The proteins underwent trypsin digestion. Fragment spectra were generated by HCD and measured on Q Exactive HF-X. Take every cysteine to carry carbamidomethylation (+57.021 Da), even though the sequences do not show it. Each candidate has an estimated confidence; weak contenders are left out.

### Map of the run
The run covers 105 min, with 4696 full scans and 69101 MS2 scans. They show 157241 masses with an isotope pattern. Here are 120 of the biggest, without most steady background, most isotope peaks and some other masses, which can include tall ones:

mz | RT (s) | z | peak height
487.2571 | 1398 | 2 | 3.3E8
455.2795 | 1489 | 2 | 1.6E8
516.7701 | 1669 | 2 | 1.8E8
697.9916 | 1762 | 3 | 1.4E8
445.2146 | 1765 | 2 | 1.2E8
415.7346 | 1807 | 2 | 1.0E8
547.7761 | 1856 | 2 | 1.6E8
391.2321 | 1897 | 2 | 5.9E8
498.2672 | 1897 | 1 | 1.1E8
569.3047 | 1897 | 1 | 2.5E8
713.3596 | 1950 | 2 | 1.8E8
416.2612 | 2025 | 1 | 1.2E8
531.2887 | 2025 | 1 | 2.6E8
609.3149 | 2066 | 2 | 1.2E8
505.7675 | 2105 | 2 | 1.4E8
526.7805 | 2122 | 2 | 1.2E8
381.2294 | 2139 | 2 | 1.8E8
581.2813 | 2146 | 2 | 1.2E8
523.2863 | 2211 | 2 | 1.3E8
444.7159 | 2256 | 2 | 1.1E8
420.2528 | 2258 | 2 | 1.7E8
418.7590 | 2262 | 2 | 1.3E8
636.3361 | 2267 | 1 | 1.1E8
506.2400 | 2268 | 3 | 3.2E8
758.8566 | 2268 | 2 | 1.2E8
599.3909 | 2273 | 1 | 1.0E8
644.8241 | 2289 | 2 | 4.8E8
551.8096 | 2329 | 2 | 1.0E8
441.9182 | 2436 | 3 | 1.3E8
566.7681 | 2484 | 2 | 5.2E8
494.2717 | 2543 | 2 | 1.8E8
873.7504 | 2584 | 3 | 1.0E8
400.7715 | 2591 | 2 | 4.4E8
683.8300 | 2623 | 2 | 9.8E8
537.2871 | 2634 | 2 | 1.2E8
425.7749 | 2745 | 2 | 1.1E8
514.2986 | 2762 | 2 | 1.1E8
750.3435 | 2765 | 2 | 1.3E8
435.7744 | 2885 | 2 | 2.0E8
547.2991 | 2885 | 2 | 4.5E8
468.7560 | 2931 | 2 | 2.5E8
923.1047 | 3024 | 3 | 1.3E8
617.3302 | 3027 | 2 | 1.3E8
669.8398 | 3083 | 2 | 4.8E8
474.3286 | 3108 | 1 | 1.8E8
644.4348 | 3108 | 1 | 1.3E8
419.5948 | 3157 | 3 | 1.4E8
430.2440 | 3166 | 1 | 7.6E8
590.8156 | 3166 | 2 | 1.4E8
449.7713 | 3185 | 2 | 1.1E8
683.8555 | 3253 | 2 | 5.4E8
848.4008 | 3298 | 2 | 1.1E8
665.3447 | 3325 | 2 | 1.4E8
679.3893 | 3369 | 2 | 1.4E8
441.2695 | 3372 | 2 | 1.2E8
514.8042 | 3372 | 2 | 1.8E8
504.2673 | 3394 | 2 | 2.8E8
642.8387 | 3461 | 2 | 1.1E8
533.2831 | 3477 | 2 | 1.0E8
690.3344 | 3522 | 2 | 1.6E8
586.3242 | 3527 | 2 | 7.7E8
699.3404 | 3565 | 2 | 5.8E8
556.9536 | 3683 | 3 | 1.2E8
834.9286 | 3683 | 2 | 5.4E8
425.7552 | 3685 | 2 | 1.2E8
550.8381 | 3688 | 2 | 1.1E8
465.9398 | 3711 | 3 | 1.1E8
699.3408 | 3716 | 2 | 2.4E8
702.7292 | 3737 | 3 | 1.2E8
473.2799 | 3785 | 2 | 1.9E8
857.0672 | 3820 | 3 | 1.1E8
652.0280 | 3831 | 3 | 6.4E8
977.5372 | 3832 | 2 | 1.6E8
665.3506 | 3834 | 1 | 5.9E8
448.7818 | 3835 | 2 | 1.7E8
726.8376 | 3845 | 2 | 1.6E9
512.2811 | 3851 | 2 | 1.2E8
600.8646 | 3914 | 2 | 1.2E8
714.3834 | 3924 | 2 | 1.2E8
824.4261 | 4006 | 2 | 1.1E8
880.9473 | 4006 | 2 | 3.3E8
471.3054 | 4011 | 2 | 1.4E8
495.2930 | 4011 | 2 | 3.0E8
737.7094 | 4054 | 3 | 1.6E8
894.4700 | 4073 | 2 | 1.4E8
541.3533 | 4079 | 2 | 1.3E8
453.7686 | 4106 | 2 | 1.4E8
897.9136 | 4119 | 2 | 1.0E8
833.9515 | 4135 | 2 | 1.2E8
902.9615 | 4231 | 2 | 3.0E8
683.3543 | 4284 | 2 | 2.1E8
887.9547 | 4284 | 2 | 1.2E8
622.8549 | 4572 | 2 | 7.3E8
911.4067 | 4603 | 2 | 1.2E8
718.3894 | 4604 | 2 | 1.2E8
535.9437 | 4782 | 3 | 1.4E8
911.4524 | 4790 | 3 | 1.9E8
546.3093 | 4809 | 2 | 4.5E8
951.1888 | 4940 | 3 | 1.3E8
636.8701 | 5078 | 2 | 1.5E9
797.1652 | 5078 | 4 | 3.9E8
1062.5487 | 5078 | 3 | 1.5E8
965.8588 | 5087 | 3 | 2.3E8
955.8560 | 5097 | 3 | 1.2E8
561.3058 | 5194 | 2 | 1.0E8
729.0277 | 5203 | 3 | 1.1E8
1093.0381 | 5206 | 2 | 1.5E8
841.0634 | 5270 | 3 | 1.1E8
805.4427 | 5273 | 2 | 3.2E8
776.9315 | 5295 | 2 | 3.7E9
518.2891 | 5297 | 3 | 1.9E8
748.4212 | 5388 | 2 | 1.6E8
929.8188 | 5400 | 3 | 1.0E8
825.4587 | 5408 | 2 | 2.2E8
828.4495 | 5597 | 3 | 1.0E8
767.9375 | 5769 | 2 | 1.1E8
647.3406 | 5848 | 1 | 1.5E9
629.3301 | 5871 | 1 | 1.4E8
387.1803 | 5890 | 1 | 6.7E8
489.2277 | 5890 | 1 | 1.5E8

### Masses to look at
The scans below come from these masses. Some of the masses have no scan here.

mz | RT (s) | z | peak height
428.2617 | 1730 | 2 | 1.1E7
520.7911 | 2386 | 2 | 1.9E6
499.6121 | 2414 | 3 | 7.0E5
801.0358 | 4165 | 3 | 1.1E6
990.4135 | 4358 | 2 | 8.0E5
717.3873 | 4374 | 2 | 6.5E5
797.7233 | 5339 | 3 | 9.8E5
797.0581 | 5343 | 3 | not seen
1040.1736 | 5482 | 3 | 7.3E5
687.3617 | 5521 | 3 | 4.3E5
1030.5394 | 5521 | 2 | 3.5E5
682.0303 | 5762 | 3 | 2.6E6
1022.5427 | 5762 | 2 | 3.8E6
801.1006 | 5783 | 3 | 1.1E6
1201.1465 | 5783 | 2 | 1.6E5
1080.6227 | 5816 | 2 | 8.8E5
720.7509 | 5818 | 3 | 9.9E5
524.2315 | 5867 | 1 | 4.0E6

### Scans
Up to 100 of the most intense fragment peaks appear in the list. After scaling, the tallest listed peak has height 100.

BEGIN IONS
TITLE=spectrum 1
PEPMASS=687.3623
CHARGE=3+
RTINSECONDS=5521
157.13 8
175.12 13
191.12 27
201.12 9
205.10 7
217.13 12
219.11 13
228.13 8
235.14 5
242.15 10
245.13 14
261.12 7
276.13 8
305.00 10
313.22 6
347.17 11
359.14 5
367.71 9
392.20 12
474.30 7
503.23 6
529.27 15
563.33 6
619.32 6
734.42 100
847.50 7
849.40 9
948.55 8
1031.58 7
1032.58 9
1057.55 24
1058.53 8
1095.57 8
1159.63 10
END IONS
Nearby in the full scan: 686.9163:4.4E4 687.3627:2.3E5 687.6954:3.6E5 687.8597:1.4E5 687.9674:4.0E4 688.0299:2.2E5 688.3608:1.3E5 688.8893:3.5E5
Rank 1: AFQPFFVQM[Oxidation]TLPYSVIR (0.99)
Annotation: y1 175.12; y4 474.30; y6 734.42; y6^2 367.71; y7 847.50; y8 948.55; y9 1095.57; b2 219.11; b3 347.17; a2 191.12; int(PF-CO) 217.13; int(VQ) 228.13; int(PF) 245.13; int(PY) 261.12; int(FQ) 276.13; int(PFF) 392.20

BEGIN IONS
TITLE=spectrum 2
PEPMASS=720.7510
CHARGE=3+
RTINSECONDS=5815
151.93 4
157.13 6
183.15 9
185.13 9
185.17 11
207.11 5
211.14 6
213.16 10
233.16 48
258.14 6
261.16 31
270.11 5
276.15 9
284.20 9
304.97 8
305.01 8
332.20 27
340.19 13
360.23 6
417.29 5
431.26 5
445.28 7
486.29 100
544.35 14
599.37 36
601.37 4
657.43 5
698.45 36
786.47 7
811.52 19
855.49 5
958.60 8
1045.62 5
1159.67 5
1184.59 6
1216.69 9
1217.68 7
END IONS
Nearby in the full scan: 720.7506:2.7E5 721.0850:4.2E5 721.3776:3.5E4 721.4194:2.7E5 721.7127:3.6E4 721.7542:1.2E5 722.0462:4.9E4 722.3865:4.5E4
Rank 1: FIAIVLESAGGGSFLVLPLEK (0.99)
Annotation: y2 276.15; y4 486.29; y5 599.37; y6 698.45; y7 811.52; y8 958.60; y9 1045.62; y11 1159.67; y12 1216.69; b2 261.16; b3 332.20; b4 445.28; b5 544.35; b6 657.43; b7 786.47; y2-H2O 258.14; b8-H2O 855.49; a2 233.16; a4 417.29; int(IA-CO) 157.13; int(LP-CO) 183.15; int(IA) 185.13; int(IV-CO) 185.17; int(LP) 211.14; int(IV) 213.16; int(AIV) 284.20; int(PLE) 340.19; int(FLV) 360.23

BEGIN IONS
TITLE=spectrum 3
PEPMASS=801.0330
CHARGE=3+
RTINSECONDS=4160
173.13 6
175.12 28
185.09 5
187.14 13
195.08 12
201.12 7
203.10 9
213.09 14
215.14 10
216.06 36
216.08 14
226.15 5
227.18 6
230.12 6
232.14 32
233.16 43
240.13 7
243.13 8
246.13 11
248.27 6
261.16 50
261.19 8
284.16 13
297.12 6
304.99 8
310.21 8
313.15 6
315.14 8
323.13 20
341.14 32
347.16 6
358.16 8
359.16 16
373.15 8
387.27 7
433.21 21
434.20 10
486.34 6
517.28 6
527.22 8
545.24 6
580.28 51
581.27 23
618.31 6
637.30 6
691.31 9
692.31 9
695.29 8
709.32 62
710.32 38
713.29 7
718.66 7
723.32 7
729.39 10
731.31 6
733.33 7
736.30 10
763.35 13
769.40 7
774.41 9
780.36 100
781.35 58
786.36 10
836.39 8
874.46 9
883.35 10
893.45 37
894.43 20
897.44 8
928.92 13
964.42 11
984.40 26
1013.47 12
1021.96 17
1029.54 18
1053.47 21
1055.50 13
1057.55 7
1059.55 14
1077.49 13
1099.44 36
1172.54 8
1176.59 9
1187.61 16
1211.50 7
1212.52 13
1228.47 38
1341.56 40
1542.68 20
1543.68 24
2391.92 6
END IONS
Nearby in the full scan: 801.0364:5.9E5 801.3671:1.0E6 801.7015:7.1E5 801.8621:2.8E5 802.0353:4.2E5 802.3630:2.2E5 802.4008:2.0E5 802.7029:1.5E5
Rank 1: ETQWGEKPSFGTCLAEFSNGR (0.99)
Annotation: y1 175.12; y2 232.14; y4 433.21; y5 580.28; y6 709.32; y7 780.36; y8 893.45; y9 1053.47; y13^2 723.32; y14 1542.68; y17^2 928.92; y18^2 1021.96; b3 359.16; b4 545.24; b6 731.31; y6-H2O 691.31; y6-NH3 692.31; y18-NH3^2 1013.47; y19-NH3^2 1077.49; b2-H2O 213.09; b3-H2O 341.14; b4-H2O 527.22; b6-H2O 713.29; b10-H2O 1172.54; a2 203.10; int(WGE) 373.15; y14 13C 1543.68

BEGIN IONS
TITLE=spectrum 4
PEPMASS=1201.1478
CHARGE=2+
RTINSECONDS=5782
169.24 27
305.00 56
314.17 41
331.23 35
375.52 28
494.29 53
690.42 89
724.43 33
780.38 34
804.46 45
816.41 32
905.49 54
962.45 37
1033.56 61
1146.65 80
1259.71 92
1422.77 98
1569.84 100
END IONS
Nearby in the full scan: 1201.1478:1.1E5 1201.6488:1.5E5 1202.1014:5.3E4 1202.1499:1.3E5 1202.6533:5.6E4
Rank 1: LEAYQNLFYLLQTNPVYLAK (0.99)
Annotation: y3 331.23; y4 494.29; y6 690.42; y7 804.46; y8 905.49; y9 1033.56; y10 1146.65; y11 1259.71; y12 1422.77; y13 1569.84; b3 314.17; b8-NH3 962.45

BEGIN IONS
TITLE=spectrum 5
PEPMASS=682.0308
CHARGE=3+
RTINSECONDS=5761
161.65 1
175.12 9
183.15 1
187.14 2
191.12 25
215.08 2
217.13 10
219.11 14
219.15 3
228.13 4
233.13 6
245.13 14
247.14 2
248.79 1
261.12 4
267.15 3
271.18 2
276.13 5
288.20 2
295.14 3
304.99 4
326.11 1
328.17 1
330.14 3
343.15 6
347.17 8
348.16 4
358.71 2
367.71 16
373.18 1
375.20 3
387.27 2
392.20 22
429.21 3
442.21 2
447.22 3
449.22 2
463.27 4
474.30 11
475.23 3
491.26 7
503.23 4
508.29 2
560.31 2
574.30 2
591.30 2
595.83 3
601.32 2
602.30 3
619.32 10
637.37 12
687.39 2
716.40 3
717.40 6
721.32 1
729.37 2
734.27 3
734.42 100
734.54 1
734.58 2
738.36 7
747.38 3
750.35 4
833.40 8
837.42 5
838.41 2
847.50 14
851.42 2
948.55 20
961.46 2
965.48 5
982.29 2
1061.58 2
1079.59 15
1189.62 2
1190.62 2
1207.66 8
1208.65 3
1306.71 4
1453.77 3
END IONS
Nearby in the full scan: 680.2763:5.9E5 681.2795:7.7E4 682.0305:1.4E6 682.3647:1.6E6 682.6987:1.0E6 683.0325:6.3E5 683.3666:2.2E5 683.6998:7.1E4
Compared with scan 1, this peptide measures about 15.99 Da lighter. Recurring here: that scan's b2, b3, y1, y4, y6, y6^2, y7 and y8. Shifted by that mass: scan 1's y9 to 1079.59.
Rank 1: AFQPFFVQMTLPYSVIR (0.99)
Annotation: y1 175.12; y2 288.20; y3 387.27; y4 474.30; y5 637.37; y6 734.42; y6^2 367.71; y7 847.50; y8 948.55; y9 1079.59; y10 1207.66; y11 1306.71; y12 1453.77; b2 219.11; b3 347.17; b5 591.30; b6 738.36; b7 837.42; b8 965.48; y2-NH3 271.18; y6-H2O 716.40; y6-NH3 717.40; y6-H2O^2 358.71; y9-H2O 1061.58; y10-H2O 1189.62; y10-NH3 1190.62; b3-NH3 330.14; a2 191.12; int(PF-CO) 217.13; int(FV-CO) 219.15; int(VQ) 228.13; int(PY-CO) 233.13; int(PF) 245.13; int(FV) 247.14; int(PY) 261.12; int(FF-CO) 267.15; int(FQ) 276.13; int(FF) 295.14; int(PYS) 348.16; int(FQP) 373.18; int(FVQ) 375.20; int(PFF) 392.20; int(PYSV) 447.22; int(PFFV) 491.26; int(PYSVI) 560.31; int(PFFVQ) 619.32

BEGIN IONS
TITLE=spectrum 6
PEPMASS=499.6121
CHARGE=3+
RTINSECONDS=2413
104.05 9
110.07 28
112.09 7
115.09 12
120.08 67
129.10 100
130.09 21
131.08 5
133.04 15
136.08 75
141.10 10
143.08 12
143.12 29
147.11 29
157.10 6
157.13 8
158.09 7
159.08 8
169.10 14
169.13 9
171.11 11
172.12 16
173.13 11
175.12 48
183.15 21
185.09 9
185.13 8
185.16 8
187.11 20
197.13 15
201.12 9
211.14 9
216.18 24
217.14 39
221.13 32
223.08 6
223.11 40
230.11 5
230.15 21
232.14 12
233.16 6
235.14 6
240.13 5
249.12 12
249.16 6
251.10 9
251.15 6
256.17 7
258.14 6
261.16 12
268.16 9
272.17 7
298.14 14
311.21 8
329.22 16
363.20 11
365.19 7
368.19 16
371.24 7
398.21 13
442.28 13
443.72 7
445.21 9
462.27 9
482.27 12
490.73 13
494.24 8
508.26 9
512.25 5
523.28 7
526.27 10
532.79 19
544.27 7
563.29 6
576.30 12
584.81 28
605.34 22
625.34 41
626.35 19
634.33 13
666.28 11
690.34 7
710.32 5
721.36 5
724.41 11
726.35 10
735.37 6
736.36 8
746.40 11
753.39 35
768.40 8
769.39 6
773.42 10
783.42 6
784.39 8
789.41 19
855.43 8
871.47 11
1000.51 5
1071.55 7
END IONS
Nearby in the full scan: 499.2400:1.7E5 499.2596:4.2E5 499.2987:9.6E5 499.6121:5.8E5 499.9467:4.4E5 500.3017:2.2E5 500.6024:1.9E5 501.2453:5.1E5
Rank 1: TKVPAEFVVQHNK (0.99)
Annotation: y1 147.11; y2 261.16; y2^2 131.08; y3 398.21; y4 526.27; y5 625.34; y6 724.41; y7 871.47; y8 1000.51; y9 1071.55; y10^2 584.81; y11^2 634.33; b2 230.15; b3 329.22; b5^2 249.16; b6 626.35; b7 773.42; y1-H2O 129.10; y1-NH3 130.09; y4-H2O 508.26; y10-NH3^2 576.30; b3-H2O 311.21; int(VPA) 268.16; int(PAE) 298.14; int(VQH) 365.19; int(PAEF) 445.21; int(PAEFV) 544.27; immonium H 110.07; immonium F 120.08

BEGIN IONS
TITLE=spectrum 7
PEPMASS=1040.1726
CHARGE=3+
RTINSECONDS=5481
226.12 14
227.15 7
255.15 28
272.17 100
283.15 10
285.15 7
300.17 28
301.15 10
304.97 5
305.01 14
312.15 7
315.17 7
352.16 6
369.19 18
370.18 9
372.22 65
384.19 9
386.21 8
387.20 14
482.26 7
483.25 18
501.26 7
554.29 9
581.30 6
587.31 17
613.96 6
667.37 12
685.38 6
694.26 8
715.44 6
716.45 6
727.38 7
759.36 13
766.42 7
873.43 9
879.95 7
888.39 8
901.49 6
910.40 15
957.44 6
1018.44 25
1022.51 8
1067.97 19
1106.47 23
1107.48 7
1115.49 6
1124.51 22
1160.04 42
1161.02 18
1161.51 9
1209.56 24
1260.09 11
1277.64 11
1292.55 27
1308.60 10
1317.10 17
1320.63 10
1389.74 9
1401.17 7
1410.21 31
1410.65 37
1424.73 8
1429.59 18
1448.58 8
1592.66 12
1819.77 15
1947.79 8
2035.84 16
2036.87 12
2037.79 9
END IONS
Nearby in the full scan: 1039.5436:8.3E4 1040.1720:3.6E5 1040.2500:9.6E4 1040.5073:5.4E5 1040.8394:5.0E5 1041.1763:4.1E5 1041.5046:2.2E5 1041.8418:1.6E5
Rank 1: WISVN[Deamidated]TVALVTDAAVFHWSMEGDSQPQK picked at isotope +1 (0.85); else WISVNTVALVTDAAVFHWSMEGDSQPQK picked at isotope +2 (0.05)
Either deamidation, or the instrument picked a heavier isotope.
Annotation (top candidate): y3 372.22; y5 587.31; y7 759.36; y8 888.39; y10 1106.47; y11 1292.55; y12 1429.59; b2 300.17; b3 387.20; y4-NH3 483.25; y5-H2O^2 285.15; y26-NH3^2 1401.17; b3-H2O 369.19; b14-H2O 1424.73; a2 272.17

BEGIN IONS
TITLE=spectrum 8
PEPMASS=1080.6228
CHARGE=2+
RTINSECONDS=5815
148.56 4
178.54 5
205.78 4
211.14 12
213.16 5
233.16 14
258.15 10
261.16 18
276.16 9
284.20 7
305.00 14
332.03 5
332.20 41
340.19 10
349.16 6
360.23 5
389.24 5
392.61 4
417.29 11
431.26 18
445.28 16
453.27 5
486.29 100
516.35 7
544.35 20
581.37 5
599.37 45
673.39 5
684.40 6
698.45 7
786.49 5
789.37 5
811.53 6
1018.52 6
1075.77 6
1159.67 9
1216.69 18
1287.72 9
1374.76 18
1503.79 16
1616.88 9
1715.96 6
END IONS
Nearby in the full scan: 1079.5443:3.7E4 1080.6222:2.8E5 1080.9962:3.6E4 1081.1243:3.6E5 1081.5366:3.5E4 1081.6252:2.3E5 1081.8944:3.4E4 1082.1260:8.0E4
The same neutral mass as scan 2, in a different charge state and at about the same time. The peaks in common include that scan's b7, y2, y4, y5, y6, y7, y11 and y12.
Rank 1: FIAIVLESAGGGSFLVLPLEK (0.99)
Annotation: y2 276.16; y3 389.24; y4 486.29; y5 599.37; y6 698.45; y7 811.53; y11 1159.67; y12 1216.69; y13 1287.72; y14 1374.76; y15 1503.79; y16 1616.88; y17 1715.96; b2 261.16; b3 332.20; b4 445.28; b5 544.35; b7 786.49; y2-H2O 258.15; y5-H2O 581.37; a2 233.16; a4 417.29; a5 516.35; int(LP) 211.14; int(AIV) 284.20; int(PLE) 340.19; int(FLV) 360.23; int(LPLE) 453.27

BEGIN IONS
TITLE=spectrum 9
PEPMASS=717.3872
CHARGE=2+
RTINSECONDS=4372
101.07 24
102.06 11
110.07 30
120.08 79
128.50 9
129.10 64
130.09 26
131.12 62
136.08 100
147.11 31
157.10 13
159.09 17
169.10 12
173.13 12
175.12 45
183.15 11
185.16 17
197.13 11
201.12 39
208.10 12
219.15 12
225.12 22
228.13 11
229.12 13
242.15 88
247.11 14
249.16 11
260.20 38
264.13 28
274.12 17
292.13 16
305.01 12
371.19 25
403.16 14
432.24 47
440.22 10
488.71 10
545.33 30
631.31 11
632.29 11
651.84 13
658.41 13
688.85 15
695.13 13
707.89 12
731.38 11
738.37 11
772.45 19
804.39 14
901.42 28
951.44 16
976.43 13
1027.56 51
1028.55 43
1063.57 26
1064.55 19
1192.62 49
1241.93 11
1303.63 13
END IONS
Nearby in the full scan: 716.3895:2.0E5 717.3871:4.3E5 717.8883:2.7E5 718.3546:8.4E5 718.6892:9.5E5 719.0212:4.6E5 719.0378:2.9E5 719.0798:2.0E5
Rank 1: LQEYQNLLGDLK (0.99)
Annotation: y1 147.11; y2 260.20; y4 432.24; y5 545.33; y6 658.41; y7 772.45; y9 1063.57; y10 1192.62; b2 242.15; b3 371.19; y1-H2O 129.10; y1-NH3 130.09; y11-H2O^2 651.84; b2-NH3 225.12; immonium Q 101.07; immonium E 102.06; immonium Y 136.08

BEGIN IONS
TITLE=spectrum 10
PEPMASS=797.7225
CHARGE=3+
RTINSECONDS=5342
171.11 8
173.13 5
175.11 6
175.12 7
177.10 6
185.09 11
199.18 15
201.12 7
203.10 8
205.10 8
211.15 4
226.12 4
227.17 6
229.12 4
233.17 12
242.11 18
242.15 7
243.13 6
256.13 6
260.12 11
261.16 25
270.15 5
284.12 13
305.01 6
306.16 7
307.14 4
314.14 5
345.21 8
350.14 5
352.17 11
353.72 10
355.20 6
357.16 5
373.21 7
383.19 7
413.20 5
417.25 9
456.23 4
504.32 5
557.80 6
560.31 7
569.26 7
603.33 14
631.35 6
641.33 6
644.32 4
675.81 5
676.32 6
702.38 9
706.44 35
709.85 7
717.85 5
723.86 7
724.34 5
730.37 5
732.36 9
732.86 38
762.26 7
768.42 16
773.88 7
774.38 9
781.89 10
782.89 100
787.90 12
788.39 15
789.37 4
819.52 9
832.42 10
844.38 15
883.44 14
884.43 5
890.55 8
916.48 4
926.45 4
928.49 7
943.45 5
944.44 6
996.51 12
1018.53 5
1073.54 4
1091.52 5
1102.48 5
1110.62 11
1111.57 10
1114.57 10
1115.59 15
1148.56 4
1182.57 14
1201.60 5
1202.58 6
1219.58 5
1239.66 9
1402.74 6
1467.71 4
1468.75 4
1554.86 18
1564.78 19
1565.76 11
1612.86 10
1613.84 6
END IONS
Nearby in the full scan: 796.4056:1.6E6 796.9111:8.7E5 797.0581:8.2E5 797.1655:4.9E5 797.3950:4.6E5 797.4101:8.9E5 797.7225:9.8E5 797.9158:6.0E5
Rank 1: GFFWSTVPGEVADLDHAGGLTGR picked at isotope +2 (0.90)
Annotation: y1 175.12; y6 560.31; y7 631.35; y8 768.42; y9 883.44; y10 996.51; y11 1111.57; y12 1182.57; y13^2 641.33; y15 1467.71; y16 1564.78; y16^2 782.89; y17^2 832.42; y19^2 926.45; b2 205.10; b3 352.17; y16-H2O^2 773.88; y16-NH3^2 774.38; a2 177.10; int(PGE) 284.12; int(TVPG) 355.20; int(VPGE) 383.19; int(PGEVAD) 569.26

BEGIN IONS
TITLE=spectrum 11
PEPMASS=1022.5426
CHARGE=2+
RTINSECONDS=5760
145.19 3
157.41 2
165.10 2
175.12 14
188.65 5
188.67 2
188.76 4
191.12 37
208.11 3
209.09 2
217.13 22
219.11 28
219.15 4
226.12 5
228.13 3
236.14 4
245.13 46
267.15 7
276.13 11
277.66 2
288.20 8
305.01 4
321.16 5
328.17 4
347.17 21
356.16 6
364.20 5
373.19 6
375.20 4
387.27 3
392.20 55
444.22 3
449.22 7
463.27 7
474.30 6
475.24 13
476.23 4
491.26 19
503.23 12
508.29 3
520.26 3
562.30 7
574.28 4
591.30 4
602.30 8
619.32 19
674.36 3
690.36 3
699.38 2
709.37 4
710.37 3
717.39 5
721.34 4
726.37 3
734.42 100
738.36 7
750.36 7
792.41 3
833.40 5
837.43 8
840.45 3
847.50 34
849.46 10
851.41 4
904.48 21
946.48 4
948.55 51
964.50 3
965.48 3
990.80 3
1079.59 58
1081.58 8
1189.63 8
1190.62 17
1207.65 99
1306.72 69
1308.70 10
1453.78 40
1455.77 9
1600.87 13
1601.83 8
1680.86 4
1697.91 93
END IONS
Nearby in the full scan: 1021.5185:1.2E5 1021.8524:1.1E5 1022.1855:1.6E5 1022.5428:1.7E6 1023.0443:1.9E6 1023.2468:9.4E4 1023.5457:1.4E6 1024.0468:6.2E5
The same neutral mass as scan 5, at another charge and at about the same time. The peaks in common include that scan's y4, y6, y7, y8, y9, y10, y11 and y12.
Rank 1: AFQPFFVQMTLPYSVIR (0.99)
Annotation: y1 175.12; y2 288.20; y3 387.27; y4 474.30; y6 734.42; y7 847.50; y8 948.55; y9 1079.59; y10 1207.65; y11 1306.72; y12 1453.78; y13 1600.87; y14 1697.91; y14^2 849.46; b2 219.11; b3 347.17; b4 444.22; b5 591.30; b6 738.36; b7 837.43; b8 965.48; y6-NH3 717.39; y10-H2O 1189.63; y10-NH3 1190.62; y13-NH3^2 792.41; y14-NH3 1680.86; y14-H2O^2 840.45; y15-H2O^2 904.48; b6-NH3 721.34; a2 191.12; a6 710.37; int(PF-CO) 217.13; int(QP) 226.12; int(VQ) 228.13; int(PF) 245.13; int(FQ) 276.13; int(FQP) 373.19; int(FVQ) 375.20; int(PFF) 392.20; int(PFFV) 491.26; int(FQPF) 520.26; int(PFFVQ) 619.32; int(PFFVQM) 750.36

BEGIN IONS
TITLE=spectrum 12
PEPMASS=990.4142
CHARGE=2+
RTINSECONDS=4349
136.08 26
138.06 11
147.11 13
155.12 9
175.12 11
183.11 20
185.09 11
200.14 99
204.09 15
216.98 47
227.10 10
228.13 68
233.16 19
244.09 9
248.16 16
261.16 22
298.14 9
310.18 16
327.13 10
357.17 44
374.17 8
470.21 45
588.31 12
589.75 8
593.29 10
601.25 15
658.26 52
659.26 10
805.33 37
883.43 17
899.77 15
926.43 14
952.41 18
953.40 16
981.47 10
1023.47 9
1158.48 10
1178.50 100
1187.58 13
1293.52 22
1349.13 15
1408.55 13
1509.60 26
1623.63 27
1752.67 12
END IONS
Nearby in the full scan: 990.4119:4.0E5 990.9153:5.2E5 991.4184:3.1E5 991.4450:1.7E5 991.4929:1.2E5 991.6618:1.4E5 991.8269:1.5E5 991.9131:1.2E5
Rank 1: NLENTDDPEFFGMCYK (0.99)
Annotation: y1 147.11; y2 310.18; y3 470.21; y4 601.25; y5 658.26; y6 805.33; y7 952.41; y9 1178.50; y9^2 589.75; y10 1293.52; y11 1408.55; y12 1509.60; y13 1623.63; y14 1752.67; b2 228.13; b3 357.17; b10-NH3 1158.48; a2 200.14; int(PE) 227.10; int(EN) 244.09; int(PEF) 374.17; immonium Y 136.08

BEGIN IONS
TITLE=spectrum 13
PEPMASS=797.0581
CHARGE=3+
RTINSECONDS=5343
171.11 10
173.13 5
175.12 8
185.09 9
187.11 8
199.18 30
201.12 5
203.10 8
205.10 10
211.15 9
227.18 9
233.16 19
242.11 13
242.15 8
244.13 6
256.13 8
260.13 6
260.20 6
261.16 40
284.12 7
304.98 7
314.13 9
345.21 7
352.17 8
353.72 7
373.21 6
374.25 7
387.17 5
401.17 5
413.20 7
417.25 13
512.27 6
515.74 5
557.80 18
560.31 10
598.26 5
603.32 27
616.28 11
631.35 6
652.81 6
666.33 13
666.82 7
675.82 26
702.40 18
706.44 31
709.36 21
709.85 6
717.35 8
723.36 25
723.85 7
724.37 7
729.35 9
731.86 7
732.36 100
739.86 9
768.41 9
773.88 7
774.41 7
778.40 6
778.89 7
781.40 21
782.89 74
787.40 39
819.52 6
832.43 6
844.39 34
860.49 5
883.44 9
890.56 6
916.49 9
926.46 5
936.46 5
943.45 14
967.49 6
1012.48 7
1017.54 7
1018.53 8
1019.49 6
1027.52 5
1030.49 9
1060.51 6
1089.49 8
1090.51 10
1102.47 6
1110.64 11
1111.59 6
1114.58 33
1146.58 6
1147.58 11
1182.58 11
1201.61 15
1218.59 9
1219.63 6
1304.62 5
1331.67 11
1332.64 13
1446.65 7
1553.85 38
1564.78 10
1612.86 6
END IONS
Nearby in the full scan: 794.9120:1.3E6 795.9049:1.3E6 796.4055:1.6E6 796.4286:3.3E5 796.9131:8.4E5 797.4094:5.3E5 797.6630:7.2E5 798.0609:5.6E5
Rank 1: GFFWSTVPGEVADLDHAGGLTGR (0.99)
Annotation: y1 175.12; y6 560.31; y7 631.35; y8 768.41; y9 883.44; y12 1182.58; y16 1564.78; y16^2 782.89; y17^2 832.43; y19^2 926.46; y20^2 1019.49; b2 205.10; b3 352.17; y16-H2O^2 773.88; b10-H2O 1090.51

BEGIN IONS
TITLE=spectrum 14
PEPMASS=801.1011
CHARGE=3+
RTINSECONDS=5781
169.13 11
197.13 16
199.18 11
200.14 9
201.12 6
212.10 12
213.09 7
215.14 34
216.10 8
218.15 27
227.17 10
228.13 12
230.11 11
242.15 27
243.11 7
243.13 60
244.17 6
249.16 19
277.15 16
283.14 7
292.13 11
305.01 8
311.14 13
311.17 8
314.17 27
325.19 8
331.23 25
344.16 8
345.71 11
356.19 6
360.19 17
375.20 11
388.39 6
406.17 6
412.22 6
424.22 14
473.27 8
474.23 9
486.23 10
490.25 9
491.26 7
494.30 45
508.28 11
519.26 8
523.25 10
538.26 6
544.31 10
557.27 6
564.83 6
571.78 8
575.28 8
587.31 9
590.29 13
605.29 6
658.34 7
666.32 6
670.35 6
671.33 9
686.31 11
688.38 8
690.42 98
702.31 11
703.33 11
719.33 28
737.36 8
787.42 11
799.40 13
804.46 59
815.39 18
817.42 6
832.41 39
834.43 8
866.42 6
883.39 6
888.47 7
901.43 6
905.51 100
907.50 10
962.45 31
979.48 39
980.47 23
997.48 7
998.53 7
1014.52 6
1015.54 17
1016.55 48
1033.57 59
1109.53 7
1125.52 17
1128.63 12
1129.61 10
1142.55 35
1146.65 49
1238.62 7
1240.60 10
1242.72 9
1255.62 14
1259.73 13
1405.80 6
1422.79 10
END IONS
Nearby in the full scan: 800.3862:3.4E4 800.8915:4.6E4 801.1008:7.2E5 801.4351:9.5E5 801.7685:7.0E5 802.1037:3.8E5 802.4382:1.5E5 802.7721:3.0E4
The same neutral mass as scan 4, at another charge and at about the same time. Recurring here: scan 4's y4, y6, y7, y8, y9, y10, y11 and y12.
Rank 1: LEAYQNLFYLLQTNPVYLAK (0.99)
Annotation: y2 218.15; y3 331.23; y4 494.30; y6 690.42; y6^2 345.71; y7 804.46; y8 905.51; y9 1033.57; y10 1146.65; y11 1259.73; y12 1422.79; b2 243.13; b3 314.17; b5 605.29; b6 719.33; b7 832.41; b8 979.48; b9 1142.55; b10 1255.62; y2-H2O 200.14; y2-NH3 201.12; y7-NH3 787.42; y8-NH3 888.47; y9-H2O 1015.54; y9-NH3 1016.55; y9-H2O^2 508.28; y10-H2O 1128.63; y10-NH3 1129.61; y10-H2O^2 564.83; y11-NH3 1242.72; b6-NH3 702.31; b7-NH3 815.39; b8-NH3 962.45; b9-NH3 1125.52; b10-NH3 1238.62; a2 215.14; int(PV-CO) 169.13; int(PV) 197.13; int(LL-CO) 199.18; int(NP) 212.10; int(TN) 216.10; int(LL) 227.17; int(NL) 228.13; int(QT) 230.11; int(LQ) 242.15; int(QN) 243.11; int(YL-CO) 249.16; int(YL) 277.15; int(FY-CO) 283.14; int(YQ) 292.13; int(FY) 311.14; int(QTN) 344.16; int(QNL) 356.19; int(PVY) 360.19; int(NLF) 375.20; int(YQN) 406.17; int(TNPV) 412.22; int(LFY) 424.22; int(NPVY) 474.23; int(YQNL) 519.26; int(NLFY) 538.26; int(PVYLA) 544.31

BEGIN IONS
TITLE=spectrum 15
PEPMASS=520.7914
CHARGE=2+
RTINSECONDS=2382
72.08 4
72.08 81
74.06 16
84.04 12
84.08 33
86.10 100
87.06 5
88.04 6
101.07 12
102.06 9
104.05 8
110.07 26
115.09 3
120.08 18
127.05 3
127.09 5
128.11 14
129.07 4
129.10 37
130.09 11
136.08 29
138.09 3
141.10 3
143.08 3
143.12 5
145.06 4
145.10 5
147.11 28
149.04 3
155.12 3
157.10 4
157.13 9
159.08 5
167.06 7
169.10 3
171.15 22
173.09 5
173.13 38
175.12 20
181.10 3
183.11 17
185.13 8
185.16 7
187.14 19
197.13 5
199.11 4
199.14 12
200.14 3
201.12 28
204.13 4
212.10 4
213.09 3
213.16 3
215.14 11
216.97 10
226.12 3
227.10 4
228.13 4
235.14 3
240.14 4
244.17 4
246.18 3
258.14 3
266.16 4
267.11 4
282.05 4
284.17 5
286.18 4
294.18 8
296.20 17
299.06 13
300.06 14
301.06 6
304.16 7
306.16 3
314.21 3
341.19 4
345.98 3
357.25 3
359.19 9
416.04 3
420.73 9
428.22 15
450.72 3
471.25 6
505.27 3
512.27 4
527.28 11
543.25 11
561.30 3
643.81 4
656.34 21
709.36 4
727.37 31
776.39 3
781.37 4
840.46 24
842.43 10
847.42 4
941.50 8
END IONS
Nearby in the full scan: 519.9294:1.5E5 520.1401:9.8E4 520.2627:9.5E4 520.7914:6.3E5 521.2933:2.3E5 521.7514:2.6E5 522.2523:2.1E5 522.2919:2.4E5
Rank 1: VTLALDSGHK (0.99)
Annotation: y1 147.11; y2 284.17; y4 428.22; y5 543.25; y6 656.34; y7 727.37; y8 840.46; y8^2 420.73; y9 941.50; y9^2 471.25; b2 201.12; b3 314.21; y1-H2O 129.10; y1-NH3 130.09; y7-H2O 709.36; b2-H2O 183.11; b3-H2O 296.20; a2 173.13; p-NH3^2 512.27; int(SG-H2O) 127.05; int(SG) 145.06; int(LA-CO) 157.13; int(LA) 185.13; int(TL-CO) 187.14; int(TL-H2O) 197.13; int(TL) 215.14; int(TLA) 286.18; immonium V 72.08; immonium T 74.06; immonium K-NH3 84.08; immonium L/I 86.10; immonium D 88.04; immonium H 110.07

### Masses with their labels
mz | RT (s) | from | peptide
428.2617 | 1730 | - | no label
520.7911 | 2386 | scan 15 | VTLALDSGHK
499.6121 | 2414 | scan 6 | TKVPAEFVVQHNK
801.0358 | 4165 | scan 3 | ETQWGEKPSFGTCLAEFSNGR
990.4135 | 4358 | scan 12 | NLENTDDPEFFGMCYK
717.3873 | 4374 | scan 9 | LQEYQNLLGDLK
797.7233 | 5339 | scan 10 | GFFWSTVPGEVADLDHAGGLTGR picked at isotope +2
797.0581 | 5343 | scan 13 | GFFWSTVPGEVADLDHAGGLTGR
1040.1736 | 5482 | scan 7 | WISVN[Deamidated]TVALVTDAAVFHWSMEGDSQPQK picked at isotope +1
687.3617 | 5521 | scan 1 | AFQPFFVQM[Oxidation]TLPYSVIR
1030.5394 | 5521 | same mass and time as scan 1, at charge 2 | AFQPFFVQM[Oxidation]TLPYSVIR
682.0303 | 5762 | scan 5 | AFQPFFVQMTLPYSVIR
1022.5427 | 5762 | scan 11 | AFQPFFVQMTLPYSVIR
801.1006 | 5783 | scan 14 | LEAYQNLFYLLQTNPVYLAK
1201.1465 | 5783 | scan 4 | LEAYQNLFYLLQTNPVYLAK
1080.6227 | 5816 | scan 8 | FIAIVLESAGGGSFLVLPLEK
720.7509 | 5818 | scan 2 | FIAIVLESAGGGSFLVLPLEK
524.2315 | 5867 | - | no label